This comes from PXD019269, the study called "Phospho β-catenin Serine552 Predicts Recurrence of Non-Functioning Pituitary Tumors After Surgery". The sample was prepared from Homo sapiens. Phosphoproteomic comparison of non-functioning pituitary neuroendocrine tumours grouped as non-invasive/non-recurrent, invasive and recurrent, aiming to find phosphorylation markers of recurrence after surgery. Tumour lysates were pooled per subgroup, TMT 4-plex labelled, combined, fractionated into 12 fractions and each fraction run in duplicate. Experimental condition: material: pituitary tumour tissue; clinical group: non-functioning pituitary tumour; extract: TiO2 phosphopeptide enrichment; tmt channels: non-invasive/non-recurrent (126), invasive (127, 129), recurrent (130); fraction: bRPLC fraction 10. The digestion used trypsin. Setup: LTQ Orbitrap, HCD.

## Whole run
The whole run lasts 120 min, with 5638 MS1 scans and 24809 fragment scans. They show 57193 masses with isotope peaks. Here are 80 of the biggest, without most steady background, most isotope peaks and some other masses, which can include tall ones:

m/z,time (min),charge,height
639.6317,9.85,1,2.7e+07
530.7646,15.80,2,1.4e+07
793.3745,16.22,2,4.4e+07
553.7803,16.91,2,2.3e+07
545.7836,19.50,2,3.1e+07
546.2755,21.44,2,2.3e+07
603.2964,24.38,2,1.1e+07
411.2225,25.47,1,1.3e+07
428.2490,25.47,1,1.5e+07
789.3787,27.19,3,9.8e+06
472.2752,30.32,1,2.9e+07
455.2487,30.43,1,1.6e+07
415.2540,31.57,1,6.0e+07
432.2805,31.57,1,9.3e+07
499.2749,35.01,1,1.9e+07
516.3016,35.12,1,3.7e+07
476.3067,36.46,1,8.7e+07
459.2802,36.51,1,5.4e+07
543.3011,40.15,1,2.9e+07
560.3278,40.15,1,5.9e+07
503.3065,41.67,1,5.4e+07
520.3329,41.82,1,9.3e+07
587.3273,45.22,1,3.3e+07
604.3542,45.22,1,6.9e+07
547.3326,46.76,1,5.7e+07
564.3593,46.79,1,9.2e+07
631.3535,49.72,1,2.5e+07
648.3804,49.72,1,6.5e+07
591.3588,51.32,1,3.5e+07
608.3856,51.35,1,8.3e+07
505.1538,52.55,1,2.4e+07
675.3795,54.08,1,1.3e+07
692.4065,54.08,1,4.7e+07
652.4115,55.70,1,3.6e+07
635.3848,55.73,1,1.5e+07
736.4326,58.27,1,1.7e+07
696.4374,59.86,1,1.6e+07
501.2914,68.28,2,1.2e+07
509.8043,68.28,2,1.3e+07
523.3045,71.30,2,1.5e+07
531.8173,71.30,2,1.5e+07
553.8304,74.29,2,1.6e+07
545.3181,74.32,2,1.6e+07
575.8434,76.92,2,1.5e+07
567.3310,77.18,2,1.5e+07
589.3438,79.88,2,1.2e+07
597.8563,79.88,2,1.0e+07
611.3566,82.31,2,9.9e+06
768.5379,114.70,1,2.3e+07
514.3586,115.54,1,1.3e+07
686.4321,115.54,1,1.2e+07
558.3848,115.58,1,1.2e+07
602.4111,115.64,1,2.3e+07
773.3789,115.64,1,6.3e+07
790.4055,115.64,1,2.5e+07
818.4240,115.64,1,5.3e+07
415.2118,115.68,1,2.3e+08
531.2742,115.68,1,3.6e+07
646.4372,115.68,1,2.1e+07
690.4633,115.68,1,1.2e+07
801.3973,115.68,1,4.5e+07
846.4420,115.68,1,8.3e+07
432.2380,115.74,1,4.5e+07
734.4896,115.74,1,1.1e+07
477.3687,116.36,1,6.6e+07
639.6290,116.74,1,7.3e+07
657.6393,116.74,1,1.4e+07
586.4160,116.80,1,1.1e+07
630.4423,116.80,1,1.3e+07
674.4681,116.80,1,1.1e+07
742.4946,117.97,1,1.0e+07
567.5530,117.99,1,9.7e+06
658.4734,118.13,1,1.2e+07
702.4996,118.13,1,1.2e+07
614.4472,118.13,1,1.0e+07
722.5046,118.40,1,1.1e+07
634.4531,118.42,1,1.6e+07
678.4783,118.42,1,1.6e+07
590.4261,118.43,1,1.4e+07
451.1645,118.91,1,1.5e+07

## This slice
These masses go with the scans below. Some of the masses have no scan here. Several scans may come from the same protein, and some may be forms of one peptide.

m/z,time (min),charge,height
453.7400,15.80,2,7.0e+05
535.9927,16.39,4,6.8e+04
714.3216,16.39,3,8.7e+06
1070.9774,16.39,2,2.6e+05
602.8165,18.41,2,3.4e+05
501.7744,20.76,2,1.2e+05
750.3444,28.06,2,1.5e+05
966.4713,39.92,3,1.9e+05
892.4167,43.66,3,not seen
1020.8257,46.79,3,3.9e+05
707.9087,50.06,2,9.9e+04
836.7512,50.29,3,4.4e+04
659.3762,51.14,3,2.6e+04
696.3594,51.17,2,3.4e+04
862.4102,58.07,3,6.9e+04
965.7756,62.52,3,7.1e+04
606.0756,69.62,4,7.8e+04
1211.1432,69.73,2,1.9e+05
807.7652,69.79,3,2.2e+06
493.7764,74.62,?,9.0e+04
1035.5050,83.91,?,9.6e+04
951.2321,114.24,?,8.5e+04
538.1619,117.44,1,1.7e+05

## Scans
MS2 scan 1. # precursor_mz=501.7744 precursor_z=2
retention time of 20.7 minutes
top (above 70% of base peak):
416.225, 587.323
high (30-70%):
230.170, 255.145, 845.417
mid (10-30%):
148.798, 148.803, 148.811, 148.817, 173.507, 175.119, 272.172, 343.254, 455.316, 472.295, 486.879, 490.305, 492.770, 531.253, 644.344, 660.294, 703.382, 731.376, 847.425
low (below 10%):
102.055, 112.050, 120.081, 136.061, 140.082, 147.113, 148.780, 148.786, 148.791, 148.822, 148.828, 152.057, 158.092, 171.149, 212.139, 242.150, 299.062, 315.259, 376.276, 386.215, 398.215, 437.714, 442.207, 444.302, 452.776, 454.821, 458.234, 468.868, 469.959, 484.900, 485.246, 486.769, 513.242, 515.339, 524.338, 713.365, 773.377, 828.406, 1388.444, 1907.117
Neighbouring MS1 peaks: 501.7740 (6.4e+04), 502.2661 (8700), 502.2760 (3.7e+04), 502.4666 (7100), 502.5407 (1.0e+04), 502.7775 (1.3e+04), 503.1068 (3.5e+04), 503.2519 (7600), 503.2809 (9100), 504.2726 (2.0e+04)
Assignment: [+229.1629]-LEDGSPR
Estimated confidence: 85%
Protein: Somatotropin (GH1, P01241) (or a close relative)
Peak assignments:
416.23 → y4
587.32 → b3
255.15 → y2-NH3
230.17 → whole tag
731.38 → b5
175.12 → y1
531.25 → y5
472.30 → b2
343.25 → b1
703.38 → a5
660.29 → y6
492.77 → parent-H2O 2+
644.34 → b4
272.17 → y2
513.24 → y5-H2O
398.22 → y4-H2O
713.37 → b5-H2O
315.26 → a1
158.09 → y1-NH3
102.06 → imm(E)
444.30 → a2

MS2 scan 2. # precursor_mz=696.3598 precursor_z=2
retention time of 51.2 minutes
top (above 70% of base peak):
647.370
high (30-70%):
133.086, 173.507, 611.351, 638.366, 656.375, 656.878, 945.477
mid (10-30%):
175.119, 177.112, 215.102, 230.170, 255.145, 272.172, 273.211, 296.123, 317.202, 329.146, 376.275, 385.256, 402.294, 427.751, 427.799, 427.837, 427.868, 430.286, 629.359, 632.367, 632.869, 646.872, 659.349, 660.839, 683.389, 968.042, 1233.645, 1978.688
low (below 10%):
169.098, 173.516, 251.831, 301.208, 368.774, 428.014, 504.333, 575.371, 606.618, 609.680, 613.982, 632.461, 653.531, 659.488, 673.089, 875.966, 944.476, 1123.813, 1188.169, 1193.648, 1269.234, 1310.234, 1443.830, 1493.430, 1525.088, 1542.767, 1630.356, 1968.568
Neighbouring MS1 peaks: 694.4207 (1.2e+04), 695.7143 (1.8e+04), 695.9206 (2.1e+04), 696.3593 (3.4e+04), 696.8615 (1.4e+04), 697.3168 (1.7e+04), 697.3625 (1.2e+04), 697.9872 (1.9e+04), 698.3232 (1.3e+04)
Assignment: [+229.1629]-SLPSS[+79.9663]PELPR
Estimated confidence: 80%
Alternatives: [+229.1629]-SLPS[+79.9663]SPELPR - 15%
Positional isomers that this scan does not fully resolve.
Protein: Dual specificity testis-specific protein kinase 1 (TESK1, Q15569)
Peak assignments, taking the likeliest candidate:
647.37 → parent-H3PO4 2+
611.35 → y5
230.17 → whole tag
430.29 → b2
683.39 → b5-H3PO4
272.17 → y2
317.20 → b1
255.15 → y2-NH3
385.26 → y3
175.12 → y1
402.29 → a2

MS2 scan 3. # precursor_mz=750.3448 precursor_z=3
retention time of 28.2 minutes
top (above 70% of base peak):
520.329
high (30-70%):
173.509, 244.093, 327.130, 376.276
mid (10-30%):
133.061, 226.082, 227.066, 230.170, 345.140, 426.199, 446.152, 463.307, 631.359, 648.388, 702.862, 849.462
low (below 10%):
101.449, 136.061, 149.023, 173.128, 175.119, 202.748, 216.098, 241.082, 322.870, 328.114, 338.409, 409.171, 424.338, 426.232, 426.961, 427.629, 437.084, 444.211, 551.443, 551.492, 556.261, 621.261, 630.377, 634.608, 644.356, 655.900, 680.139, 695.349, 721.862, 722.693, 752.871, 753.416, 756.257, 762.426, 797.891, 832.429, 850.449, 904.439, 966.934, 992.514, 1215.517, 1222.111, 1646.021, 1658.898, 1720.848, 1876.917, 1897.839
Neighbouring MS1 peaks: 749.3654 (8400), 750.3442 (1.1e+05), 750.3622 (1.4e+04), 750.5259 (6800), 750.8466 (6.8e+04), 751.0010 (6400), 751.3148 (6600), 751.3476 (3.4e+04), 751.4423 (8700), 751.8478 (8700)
Assignment: unassigned

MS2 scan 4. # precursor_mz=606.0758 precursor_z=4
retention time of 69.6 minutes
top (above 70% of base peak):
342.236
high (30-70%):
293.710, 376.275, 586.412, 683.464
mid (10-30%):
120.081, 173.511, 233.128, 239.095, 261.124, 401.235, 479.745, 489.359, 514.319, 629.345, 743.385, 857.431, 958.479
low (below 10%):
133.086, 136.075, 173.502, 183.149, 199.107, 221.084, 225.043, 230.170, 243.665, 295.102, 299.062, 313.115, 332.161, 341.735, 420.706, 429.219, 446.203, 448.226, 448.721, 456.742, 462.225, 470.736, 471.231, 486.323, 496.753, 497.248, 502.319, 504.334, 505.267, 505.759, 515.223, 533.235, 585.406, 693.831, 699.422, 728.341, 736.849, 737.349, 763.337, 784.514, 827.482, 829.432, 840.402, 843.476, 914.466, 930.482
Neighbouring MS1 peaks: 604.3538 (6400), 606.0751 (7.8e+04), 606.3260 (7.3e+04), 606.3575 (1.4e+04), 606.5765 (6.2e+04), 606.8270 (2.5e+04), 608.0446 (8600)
Assignment: [+229.1629]-GNIDNNTPYANSFTPPIK[+229.1629]
Estimated confidence: 99%
Protein: EGF-like repeat and discoidin I-like domain-containing protein 3 (EDIL3, O43854)
Peak assignments:
342.24 → y4 2+
683.46 → y4
586.41 → y3
293.71 → y3 2+
376.28 → y1
629.35 → b4
857.43 → b6
514.32 → b3
743.39 → b5
489.36 → y2
233.13 → PY-CO internal
958.48 → b7
120.08 → imm(F)
401.24 → b2
261.12 → PY internal
784.51 → y5
332.16 → PYA internal
446.20 → PYAN internal
930.48 → a7
486.32 → a3
230.17 → whole tag
533.24 → PYANS internal
199.11 → TP internal
840.40 → b6-NH3
136.08 → imm(Y)
829.43 → a6

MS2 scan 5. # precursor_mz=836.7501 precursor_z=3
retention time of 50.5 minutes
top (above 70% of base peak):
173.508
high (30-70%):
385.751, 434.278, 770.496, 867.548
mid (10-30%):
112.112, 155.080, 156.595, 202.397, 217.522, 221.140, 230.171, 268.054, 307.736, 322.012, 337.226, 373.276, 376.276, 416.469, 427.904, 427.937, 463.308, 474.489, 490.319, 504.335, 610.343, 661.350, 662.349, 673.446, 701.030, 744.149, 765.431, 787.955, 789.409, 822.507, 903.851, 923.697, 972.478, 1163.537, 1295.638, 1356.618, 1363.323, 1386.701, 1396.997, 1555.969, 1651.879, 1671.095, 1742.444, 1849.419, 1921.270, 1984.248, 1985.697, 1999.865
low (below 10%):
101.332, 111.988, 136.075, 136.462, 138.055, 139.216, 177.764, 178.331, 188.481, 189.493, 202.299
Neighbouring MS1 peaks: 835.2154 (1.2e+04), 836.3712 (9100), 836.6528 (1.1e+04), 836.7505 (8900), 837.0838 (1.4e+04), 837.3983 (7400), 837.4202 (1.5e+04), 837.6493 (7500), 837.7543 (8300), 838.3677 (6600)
Assignment: [+229.1629]-M[+15.9949]GNLQNS[+79.9663]PVNM[+15.9949]NPPPLSK[+229.1629]
Estimated confidence: 90%
Protein: Nuclear receptor coactivator 2 (NCOA2, Q15596)
Peak assignments:
770.50 → y5
867.55 → y6
434.28 → y6 2+
385.75 → y5 2+
376.28 → y1
673.45 → y4
463.31 → y2
972.48 → b7-H3PO4
230.17 → whole tag
789.41 → b5
661.35 → b4
337.23 → y4 2+

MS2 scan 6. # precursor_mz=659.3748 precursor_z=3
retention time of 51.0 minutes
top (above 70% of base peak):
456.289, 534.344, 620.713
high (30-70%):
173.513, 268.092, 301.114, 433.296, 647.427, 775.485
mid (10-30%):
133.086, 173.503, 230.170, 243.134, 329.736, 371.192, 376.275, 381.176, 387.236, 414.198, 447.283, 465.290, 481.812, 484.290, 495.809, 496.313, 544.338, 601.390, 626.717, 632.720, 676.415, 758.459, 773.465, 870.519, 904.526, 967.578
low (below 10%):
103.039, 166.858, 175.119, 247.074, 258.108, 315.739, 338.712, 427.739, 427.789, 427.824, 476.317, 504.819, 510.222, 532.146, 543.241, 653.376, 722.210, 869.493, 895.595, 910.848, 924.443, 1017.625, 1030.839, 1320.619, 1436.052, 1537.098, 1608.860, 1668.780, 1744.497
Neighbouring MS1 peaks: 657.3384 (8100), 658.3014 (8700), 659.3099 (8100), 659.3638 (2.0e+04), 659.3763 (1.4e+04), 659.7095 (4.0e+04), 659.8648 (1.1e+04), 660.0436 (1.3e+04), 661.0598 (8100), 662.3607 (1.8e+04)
Assignment: [+229.1629]-K[+229.1629]APSS[+79.9663]PPPPPPPLR
Estimated confidence: 80%
Alternatives: [+229.1629]-K[+229.1629]APS[+79.9663]SPPPPPPPLR - 10%
Positional isomers that this scan does not fully resolve.
Protein: Protein Shroom2 (SHROOM2, Q13796)
Peak assignments, taking the likeliest candidate:
456.29 → b5-H3PO4 2+
967.58 → y9
626.72 → parent-H3PO4 3+
676.42 → y6
773.47 → y7
870.52 → y8
329.74 → b2 2+
230.17 → whole tag
484.29 → y9 2+
387.24 → y7 2+
175.12 → y1
504.82 → b6-H3PO4 2+
338.71 → y6 2+
653.38 → parent-H2O 3+

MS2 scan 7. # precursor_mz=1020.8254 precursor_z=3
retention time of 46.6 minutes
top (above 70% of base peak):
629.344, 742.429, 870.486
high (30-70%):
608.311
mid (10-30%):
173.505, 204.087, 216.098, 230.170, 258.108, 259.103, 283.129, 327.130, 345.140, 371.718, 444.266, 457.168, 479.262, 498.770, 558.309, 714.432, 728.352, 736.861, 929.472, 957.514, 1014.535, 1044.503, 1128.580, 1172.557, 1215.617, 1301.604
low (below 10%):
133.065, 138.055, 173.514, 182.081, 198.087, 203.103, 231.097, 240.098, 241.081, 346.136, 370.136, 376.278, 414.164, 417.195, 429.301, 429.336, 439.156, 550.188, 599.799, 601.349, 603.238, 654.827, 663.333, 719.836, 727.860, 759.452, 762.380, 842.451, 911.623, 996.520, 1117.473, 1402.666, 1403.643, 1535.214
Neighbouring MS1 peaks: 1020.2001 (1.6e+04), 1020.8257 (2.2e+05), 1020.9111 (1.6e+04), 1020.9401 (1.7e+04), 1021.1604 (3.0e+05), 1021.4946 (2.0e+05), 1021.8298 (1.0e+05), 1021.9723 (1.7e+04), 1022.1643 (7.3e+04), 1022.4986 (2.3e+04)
Assignment: [+229.1629]-VDNALQSGNSQESVTEQDSK[+229.1629]DSTY
Estimated confidence: 99%
Protein: Immunoglobulin kappa constant (IGKC, P01834) (or a close relative)
Peak assignments:
742.43 → b5
870.49 → b6
629.34 → b4
1044.50 → y7
1014.54 → b8
957.51 → b7
929.47 → y6
230.17 → whole tag
1128.58 → b9
558.31 → b3
216.10 → QS internal
258.11 → QE internal
444.27 → b2
283.13 → y2
1172.56 → y8
714.43 → a5
327.13 → SQE-H2O internal
1301.60 → y9
259.10 → SGN internal
1215.62 → b10
345.14 → SQE internal
1402.67 → y10
231.10 → TE internal
346.14 → SGNS internal
601.35 → a4
182.08 → y1
417.20 → ESVT internal
842.45 → y5
240.10 → QE-H2O internal
203.10 → TE-CO internal
996.52 → b8-H2O
198.09 → QS-H2O internal

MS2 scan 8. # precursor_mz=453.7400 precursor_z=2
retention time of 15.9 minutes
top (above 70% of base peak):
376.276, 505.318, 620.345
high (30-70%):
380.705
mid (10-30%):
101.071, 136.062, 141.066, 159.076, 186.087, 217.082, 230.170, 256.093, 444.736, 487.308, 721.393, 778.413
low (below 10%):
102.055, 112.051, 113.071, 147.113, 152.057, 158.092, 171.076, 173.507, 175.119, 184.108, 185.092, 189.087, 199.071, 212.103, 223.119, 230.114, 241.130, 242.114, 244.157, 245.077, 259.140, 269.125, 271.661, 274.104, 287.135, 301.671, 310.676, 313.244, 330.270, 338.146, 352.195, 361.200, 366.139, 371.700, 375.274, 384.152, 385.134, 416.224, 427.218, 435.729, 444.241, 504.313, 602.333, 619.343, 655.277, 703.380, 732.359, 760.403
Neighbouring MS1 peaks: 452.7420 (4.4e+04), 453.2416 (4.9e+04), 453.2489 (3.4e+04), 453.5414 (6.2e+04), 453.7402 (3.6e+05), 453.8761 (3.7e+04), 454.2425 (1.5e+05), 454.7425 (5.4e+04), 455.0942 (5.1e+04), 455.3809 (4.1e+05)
Assignment: GAGTDEK[+229.1629]
Estimated confidence: 98%
Protein: Annexin A6 (ANXA6, P08133)
Peak assignments:
620.35 → y3
376.28 → y1
505.32 → y2
380.71 → y5-H2O 2+
230.17 → whole tag
778.41 → y5
487.31 → y2-H2O
256.09 → GTD-H2O internal
159.08 → GT internal
141.07 → GT-H2O internal
217.08 → TD internal
186.09 → b3
721.39 → y4
101.07 → a2
444.74 → parent-H2O 2+
245.08 → DE internal
602.33 → y3-H2O
352.20 → y4-H2O 2+
760.40 → y5-H2O
199.07 → TD-H2O internal
269.13 → b4-H2O
287.14 → b4
384.15 → b5-H2O
416.22 → y6-H2O 2+
189.09 → TD-CO internal
212.10 → AGT-H2O internal
274.10 → GTD internal
259.14 → a4
230.11 → AGT internal
102.06 → imm(E)
158.09 → a3
361.20 → y4 2+
703.38 → y4-H2O

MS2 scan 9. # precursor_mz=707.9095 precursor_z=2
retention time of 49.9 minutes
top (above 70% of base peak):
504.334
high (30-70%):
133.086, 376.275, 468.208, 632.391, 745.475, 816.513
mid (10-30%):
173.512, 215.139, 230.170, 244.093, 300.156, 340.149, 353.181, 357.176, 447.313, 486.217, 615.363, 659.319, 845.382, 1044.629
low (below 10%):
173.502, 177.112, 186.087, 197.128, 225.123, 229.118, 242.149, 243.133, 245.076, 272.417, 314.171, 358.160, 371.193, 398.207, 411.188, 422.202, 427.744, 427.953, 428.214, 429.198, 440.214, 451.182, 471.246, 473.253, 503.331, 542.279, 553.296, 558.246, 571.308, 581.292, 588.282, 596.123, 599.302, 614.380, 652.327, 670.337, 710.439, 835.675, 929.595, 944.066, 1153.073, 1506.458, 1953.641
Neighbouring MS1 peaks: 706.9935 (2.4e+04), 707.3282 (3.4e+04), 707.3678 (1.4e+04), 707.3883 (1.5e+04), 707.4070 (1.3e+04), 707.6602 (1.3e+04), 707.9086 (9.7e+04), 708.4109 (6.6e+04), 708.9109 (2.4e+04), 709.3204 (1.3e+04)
Assignment: ELQDLALQGAK[+229.1629]
Estimated confidence: 99%
Protein: Chromogranin-A (CHGA, P10645)
Peak assignments:
504.33 → y3
745.48 → y5
632.39 → y4
816.51 → y6
376.28 → y1
468.21 → b4-H2O
244.09 → QD internal
353.18 → b3-H2O
357.18 → LQD internal
447.31 → y2
615.36 → y4-NH3
230.17 → whole tag
486.22 → b4
1044.63 → y8
300.16 → DLA internal
215.14 → a2
581.29 → b5-H2O
428.21 → QDLA internal
229.12 → DL internal
929.60 → y7
242.15 → LQ internal
652.33 → b6-H2O
243.13 → b2
614.38 → y4-H2O
225.12 → b2-H2O
371.19 → b3
670.34 → b6
186.09 → QG internal
571.31 → a5
599.30 → b5

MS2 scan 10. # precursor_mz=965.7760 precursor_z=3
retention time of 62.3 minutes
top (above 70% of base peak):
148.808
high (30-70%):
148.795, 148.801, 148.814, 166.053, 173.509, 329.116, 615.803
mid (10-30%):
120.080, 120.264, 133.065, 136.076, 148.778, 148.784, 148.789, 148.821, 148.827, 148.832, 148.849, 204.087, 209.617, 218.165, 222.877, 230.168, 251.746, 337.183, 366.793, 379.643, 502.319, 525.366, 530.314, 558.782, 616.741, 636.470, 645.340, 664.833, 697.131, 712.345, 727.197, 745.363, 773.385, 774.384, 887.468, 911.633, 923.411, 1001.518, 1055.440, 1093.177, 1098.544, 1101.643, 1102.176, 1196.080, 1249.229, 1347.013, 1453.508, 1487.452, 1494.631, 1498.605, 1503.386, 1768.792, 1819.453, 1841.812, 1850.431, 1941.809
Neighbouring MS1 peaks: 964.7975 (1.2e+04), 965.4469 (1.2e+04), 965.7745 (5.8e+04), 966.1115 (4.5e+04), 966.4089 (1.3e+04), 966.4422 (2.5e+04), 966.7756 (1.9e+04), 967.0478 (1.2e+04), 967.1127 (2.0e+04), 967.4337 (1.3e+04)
Assignment: [+229.1629]-NSVDELNNNVEAVSQTSSSSFQYM[+15.9949]
Estimated confidence: 90%
Protein: Fibrinogen beta chain (FGB, P02675)
Peak assignments:
329.12 → y2
166.05 → y1
774.38 → b5
645.34 → b4
887.47 → b6
1001.52 → b7
502.32 → a3
230.17 → whole tag
530.31 → b3
120.08 → imm(F)
136.08 → imm(Y)

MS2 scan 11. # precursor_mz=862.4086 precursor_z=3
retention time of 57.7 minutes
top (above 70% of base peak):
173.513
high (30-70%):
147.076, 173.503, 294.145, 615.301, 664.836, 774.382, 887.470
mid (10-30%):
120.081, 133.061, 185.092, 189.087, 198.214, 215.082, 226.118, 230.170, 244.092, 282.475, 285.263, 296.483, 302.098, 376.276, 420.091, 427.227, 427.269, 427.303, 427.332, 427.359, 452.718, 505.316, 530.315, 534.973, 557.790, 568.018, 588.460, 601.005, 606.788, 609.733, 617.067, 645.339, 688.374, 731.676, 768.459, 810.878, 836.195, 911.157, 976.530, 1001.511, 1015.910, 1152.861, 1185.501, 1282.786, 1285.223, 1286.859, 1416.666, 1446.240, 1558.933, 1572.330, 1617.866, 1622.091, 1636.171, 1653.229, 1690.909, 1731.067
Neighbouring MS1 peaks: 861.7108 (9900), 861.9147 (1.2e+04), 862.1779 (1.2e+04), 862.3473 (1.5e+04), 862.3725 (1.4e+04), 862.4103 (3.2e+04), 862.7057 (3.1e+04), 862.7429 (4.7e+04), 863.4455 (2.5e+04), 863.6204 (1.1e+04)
Relative to scan 10, the neutral mass is about 310.10 Da lighter. The peaks in common include scan 10's b3, b4, b5, b6 and b7.
Assignment: [+229.1629]-NSVDELNNNVEAVSQTSSSSFQ
Estimated confidence: 90%
Protein: Fibrinogen beta chain (FGB, P02675)
Peak assignments:
147.08 → y1
774.38 → b5
294.15 → y2
887.47 → b6
645.34 → b4
120.08 → imm(F)
230.17 → whole tag
530.32 → b3
1001.51 → b7

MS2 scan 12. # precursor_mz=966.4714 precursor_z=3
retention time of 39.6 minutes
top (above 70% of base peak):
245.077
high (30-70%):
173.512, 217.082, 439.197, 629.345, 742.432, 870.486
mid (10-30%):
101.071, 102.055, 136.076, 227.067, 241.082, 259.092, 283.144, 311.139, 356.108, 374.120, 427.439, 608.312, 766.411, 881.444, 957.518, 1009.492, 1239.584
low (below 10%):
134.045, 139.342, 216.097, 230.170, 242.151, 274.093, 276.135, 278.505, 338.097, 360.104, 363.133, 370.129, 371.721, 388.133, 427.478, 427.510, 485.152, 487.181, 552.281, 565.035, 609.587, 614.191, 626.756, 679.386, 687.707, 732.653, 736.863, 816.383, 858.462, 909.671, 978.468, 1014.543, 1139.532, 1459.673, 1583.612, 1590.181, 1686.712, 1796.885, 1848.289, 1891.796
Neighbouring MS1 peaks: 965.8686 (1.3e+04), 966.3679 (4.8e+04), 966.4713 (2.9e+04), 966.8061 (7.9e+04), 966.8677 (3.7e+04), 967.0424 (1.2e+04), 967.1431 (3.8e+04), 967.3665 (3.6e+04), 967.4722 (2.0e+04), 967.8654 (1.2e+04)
Against scan 7, this peptide measures about 163.06 Da lighter. The peaks in common include that scan's b4, b5, b6, b7 and b8. Shifted by that mass: that scan's y5 to 679.39 (y4 here), y6 to 766.41 (y5 here), y7 to 881.44 (y6 here), y8 to 1009.49 (y7 here), y10 to 1239.58 (y9 here).
Assignment: [+229.1629]-VDNALQSGNSQESVTEQDSK[+229.1629]DST
Estimated confidence: 90%
Protein: Immunoglobulin kappa constant (IGKC, P01834) (or a close relative)
Peak assignments:
742.43 → b5
629.35 → b4
870.49 → b6
1239.58 → y9
957.52 → b7
881.44 → y6
102.06 → y1-H2O
766.41 → y5
101.07 → imm(Q)
1009.49 → y7
1014.54 → b8
230.17 → whole tag
679.39 → y4

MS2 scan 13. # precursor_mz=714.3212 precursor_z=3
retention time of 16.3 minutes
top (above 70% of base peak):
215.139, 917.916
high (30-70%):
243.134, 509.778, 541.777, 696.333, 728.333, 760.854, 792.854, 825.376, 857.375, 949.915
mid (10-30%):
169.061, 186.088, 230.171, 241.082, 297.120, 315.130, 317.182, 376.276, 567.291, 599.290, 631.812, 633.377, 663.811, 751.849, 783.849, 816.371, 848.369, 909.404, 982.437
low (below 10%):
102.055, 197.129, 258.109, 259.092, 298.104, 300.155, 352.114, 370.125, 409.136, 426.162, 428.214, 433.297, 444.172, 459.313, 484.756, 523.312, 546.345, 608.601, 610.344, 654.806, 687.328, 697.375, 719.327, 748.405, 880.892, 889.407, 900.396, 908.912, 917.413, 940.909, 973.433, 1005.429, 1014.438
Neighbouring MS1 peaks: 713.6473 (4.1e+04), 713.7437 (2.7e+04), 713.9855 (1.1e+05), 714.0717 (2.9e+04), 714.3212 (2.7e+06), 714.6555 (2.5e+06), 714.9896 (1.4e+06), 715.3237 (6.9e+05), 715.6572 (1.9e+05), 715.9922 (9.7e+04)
Assignment: LEGQEEEEDNRDSSM[+15.9949]K[+229.1629]
Estimated confidence: 99%
Protein: Chromogranin-A (CHGA, P10645)
Peak assignments:
917.92 → y14-CH4SO 2+
215.14 → a2
825.38 → y12-CH4SO 2+
243.13 → b2
509.78 → y7-CH4SO 2+
541.78 → y7 2+
760.85 → y11-CH4SO 2+
949.92 → y14 2+
857.38 → y12 2+
792.85 → y11 2+
728.33 → y10 2+
696.33 → y10-CH4SO 2+
663.81 → y9 2+
599.29 → y8 2+
186.09 → GQ internal
631.81 → y9-CH4SO 2+
567.29 → y8-CH4SO 2+
297.12 → EGQ-H2O internal
982.44 → y15-CH4SO 2+
241.08 → EE-H2O internal
848.37 → y12-H2O 2+
230.17 → whole tag
633.38 → y4-CH4SO
315.13 → EGQ internal
376.28 → y1
783.85 → y11-H2O 2+
300.16 → b3
719.33 → y10-H2O 2+
1014.44 → y15 2+
259.09 → EE internal
697.38 → y4
940.91 → y14-H2O 2+
102.06 → imm(E)
459.31 → y2-CH4SO
546.35 → y3-CH4SO
748.41 → y5-CH4SO
428.21 → b4
1005.43 → y15-H2O 2+
484.76 → y6 2+
610.34 → y3
444.17 → EGQE internal
523.31 → y2
654.81 → y9-H2O 2+
258.11 → QE internal

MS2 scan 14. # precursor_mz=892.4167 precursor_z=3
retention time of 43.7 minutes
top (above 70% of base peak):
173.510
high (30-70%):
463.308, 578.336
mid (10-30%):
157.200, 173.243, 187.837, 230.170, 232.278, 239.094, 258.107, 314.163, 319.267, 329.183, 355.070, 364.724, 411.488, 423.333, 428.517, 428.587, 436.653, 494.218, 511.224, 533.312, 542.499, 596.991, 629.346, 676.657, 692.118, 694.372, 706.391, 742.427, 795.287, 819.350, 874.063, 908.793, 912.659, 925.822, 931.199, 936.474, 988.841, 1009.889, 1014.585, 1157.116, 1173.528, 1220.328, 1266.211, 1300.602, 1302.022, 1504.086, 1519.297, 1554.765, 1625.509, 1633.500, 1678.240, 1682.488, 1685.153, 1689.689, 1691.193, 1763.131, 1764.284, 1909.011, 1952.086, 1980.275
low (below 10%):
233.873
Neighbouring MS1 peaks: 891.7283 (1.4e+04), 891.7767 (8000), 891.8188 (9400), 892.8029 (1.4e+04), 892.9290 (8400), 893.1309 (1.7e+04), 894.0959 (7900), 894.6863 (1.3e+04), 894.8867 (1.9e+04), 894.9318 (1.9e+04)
Assignment: [+229.1629]-VDNALQS[+79.9663]GN[+0.9840]SQESVTEQDSK[+229.1629]
Estimated confidence: 45%
Alternatives: [+229.1629]-VDNALQS[+79.9663]GNSQ[+0.9840]ESVTEQDSK[+229.1629] - 15%; [+229.1629]-VDNALQ[+0.9840]S[+79.9663]GNSQESVTEQDSK[+229.1629] - 10%
Protein: Immunoglobulin kappa constant (IGKC, P01834) (or a close relative), if the peptide is right
Peak assignments, taking the likeliest candidate:
463.31 → y2
578.34 → y3
629.35 → b4
742.43 → b5
936.47 → y6
706.39 → y4
230.17 → whole tag

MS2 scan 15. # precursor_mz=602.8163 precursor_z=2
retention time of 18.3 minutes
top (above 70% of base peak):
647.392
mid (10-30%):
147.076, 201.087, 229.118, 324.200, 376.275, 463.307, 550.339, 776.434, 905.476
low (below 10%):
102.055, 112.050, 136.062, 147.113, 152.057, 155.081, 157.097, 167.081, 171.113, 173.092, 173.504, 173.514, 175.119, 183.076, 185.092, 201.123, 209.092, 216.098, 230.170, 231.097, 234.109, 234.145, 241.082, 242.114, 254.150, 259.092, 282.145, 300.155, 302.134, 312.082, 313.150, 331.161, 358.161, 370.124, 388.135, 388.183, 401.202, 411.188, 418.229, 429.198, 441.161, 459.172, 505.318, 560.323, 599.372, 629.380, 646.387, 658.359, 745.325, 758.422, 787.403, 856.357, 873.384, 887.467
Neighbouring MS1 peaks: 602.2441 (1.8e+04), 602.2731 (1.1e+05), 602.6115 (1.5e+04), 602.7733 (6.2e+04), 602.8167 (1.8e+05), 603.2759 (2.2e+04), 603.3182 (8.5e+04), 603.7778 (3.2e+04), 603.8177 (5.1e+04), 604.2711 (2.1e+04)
Assignment: EAVEEPSSK[+229.1629]
Estimated confidence: 99%
Protein: Chromogranin-A (CHGA, P10645)
Peak assignments:
647.39 → y4
201.09 → b2
324.20 → y4 2+
376.28 → y1
550.34 → y3
776.43 → y5
905.48 → y6
229.12 → VE internal
463.31 → y2
259.09 → EE internal
282.15 → b3-H2O
300.16 → b3
230.17 → whole tag
241.08 → EE-H2O internal
183.08 → b2-H2O
758.42 → y5-H2O
358.16 → VEE internal
429.20 → b4
173.09 → a2
185.09 → PS internal
102.06 → a1
887.47 → y6-H2O
201.12 → VE-CO internal
629.38 → y4-H2O
171.11 → AV internal
401.20 → a4
411.19 → b4-H2O
157.10 → PS-CO internal
167.08 → PS-H2O internal
231.10 → EE-CO internal

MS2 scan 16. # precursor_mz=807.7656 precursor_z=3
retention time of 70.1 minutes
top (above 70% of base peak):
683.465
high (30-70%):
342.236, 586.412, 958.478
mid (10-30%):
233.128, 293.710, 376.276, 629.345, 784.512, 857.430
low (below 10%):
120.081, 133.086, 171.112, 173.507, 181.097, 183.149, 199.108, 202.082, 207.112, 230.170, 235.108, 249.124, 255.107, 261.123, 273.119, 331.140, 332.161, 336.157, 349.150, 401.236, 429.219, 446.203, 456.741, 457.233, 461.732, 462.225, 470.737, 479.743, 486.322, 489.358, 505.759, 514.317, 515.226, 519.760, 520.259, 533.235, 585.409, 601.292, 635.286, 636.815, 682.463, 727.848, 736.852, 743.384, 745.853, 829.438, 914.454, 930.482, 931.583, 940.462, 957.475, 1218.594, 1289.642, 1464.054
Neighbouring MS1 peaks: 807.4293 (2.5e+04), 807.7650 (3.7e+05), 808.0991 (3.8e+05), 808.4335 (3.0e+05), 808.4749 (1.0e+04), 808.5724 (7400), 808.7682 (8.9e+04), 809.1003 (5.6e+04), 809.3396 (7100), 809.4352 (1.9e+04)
The same neutral mass as scan 4, at another charge and at about the same time. The peaks in common include scan 4's b7, y1, y2, y3, y3 2+, y4, y4 2+ and y5.
Assignment: [+229.1629]-GNIDNNTPYANSFTPPIK[+229.1629]
Estimated confidence: 99%
Protein: EGF-like repeat and discoidin I-like domain-containing protein 3 (EDIL3, O43854)
Peak assignments:
683.47 → y4
342.24 → y4 2+
586.41 → y3
958.48 → b7
376.28 → y1
293.71 → y3 2+
784.51 → y5
857.43 → b6
629.35 → b4
233.13 → PY-CO internal
261.12 → PY internal
930.48 → a7
332.16 → PYA internal
446.20 → PYAN internal
489.36 → y2
514.32 → b3
940.46 → b7-H2O
743.38 → b5
120.08 → imm(F)
230.17 → whole tag
401.24 → b2
533.24 → PYANS internal
1218.59 → b9
202.08 → NS internal
171.11 → TP-CO internal
931.58 → y6
235.11 → YA internal
1289.64 → b10
349.15 → YAN internal
249.12 → FT internal
273.12 → ANS internal
486.32 → a3
829.44 → a6
207.11 → YA-CO internal
181.10 → TP-H2O internal
255.11 → ANS-H2O internal
336.16 → SFT internal
199.11 → TP internal

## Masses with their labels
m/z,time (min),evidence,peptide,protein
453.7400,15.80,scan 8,GAGTDEK[+229.1629],ANXA6
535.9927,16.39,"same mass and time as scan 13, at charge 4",LEGQEEEEDNRDSSM[+15.9949]K[+229.1629],CHGA
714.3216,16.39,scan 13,LEGQEEEEDNRDSSM[+15.9949]K[+229.1629],CHGA
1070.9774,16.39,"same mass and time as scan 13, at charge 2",LEGQEEEEDNRDSSM[+15.9949]K[+229.1629],CHGA
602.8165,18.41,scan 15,EAVEEPSSK[+229.1629],CHGA
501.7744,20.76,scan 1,[+229.1629]-LEDGSPR,GH1 (or a close relative)
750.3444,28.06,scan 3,unassigned,-
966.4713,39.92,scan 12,[+229.1629]-VDNALQSGNSQESVTEQDSK[+229.1629]DST,IGKC (or a close relative)
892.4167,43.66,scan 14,[+229.1629]-VDNALQS[+79.9663]GN[+0.9840]SQESVTEQDSK[+229.1629] (only a guess),"IGKC (or a close relative), if the peptide is right"
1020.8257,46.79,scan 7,[+229.1629]-VDNALQSGNSQESVTEQDSK[+229.1629]DSTY,IGKC (or a close relative)
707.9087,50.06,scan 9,ELQDLALQGAK[+229.1629],CHGA
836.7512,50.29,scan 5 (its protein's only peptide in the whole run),[+229.1629]-M[+15.9949]GNLQNS[+79.9663]PVNM[+15.9949]NPPPLSK[+229.1629],NCOA2 (rests on one peptide)
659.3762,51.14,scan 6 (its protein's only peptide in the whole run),[+229.1629]-K[+229.1629]APSS[+79.9663]PPPPPPPLR (site uncertain),SHROOM2 (rests on one peptide)
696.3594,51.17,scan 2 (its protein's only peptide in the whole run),[+229.1629]-SLPSS[+79.9663]PELPR (site uncertain),TESK1 (rests on one peptide)
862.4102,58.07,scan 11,[+229.1629]-NSVDELNNNVEAVSQTSSSSFQ,FGB
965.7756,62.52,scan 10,[+229.1629]-NSVDELNNNVEAVSQTSSSSFQYM[+15.9949],FGB
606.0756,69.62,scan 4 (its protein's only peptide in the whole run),[+229.1629]-GNIDNNTPYANSFTPPIK[+229.1629],EDIL3 (rests on one peptide)
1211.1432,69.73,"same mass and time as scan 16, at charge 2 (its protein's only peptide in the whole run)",[+229.1629]-GNIDNNTPYANSFTPPIK[+229.1629],EDIL3 (rests on one peptide)
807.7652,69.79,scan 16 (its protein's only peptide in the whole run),[+229.1629]-GNIDNNTPYANSFTPPIK[+229.1629],EDIL3 (rests on one peptide)
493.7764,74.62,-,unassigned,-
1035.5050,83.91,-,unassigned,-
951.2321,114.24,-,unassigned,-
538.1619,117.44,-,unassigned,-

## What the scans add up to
- Scans 7 and 12: 2 peptides of Immunoglobulin kappa constant (IGKC, P01834). These scans cover residues 43-66 of its 107 residues. Each could also come from a close relative. Scan 14 may belong here too.
- Scans 9, 13 and 15: 3 peptides of Chromogranin-A (CHGA, P10645). These scans cover residues 78-88, 119-127 and 358-373 of its 457 residues.
- Scans 10 and 11: 2 peptides of Fibrinogen beta chain (FGB, P02675). These scans cover residues 125-148 of its 491 residues.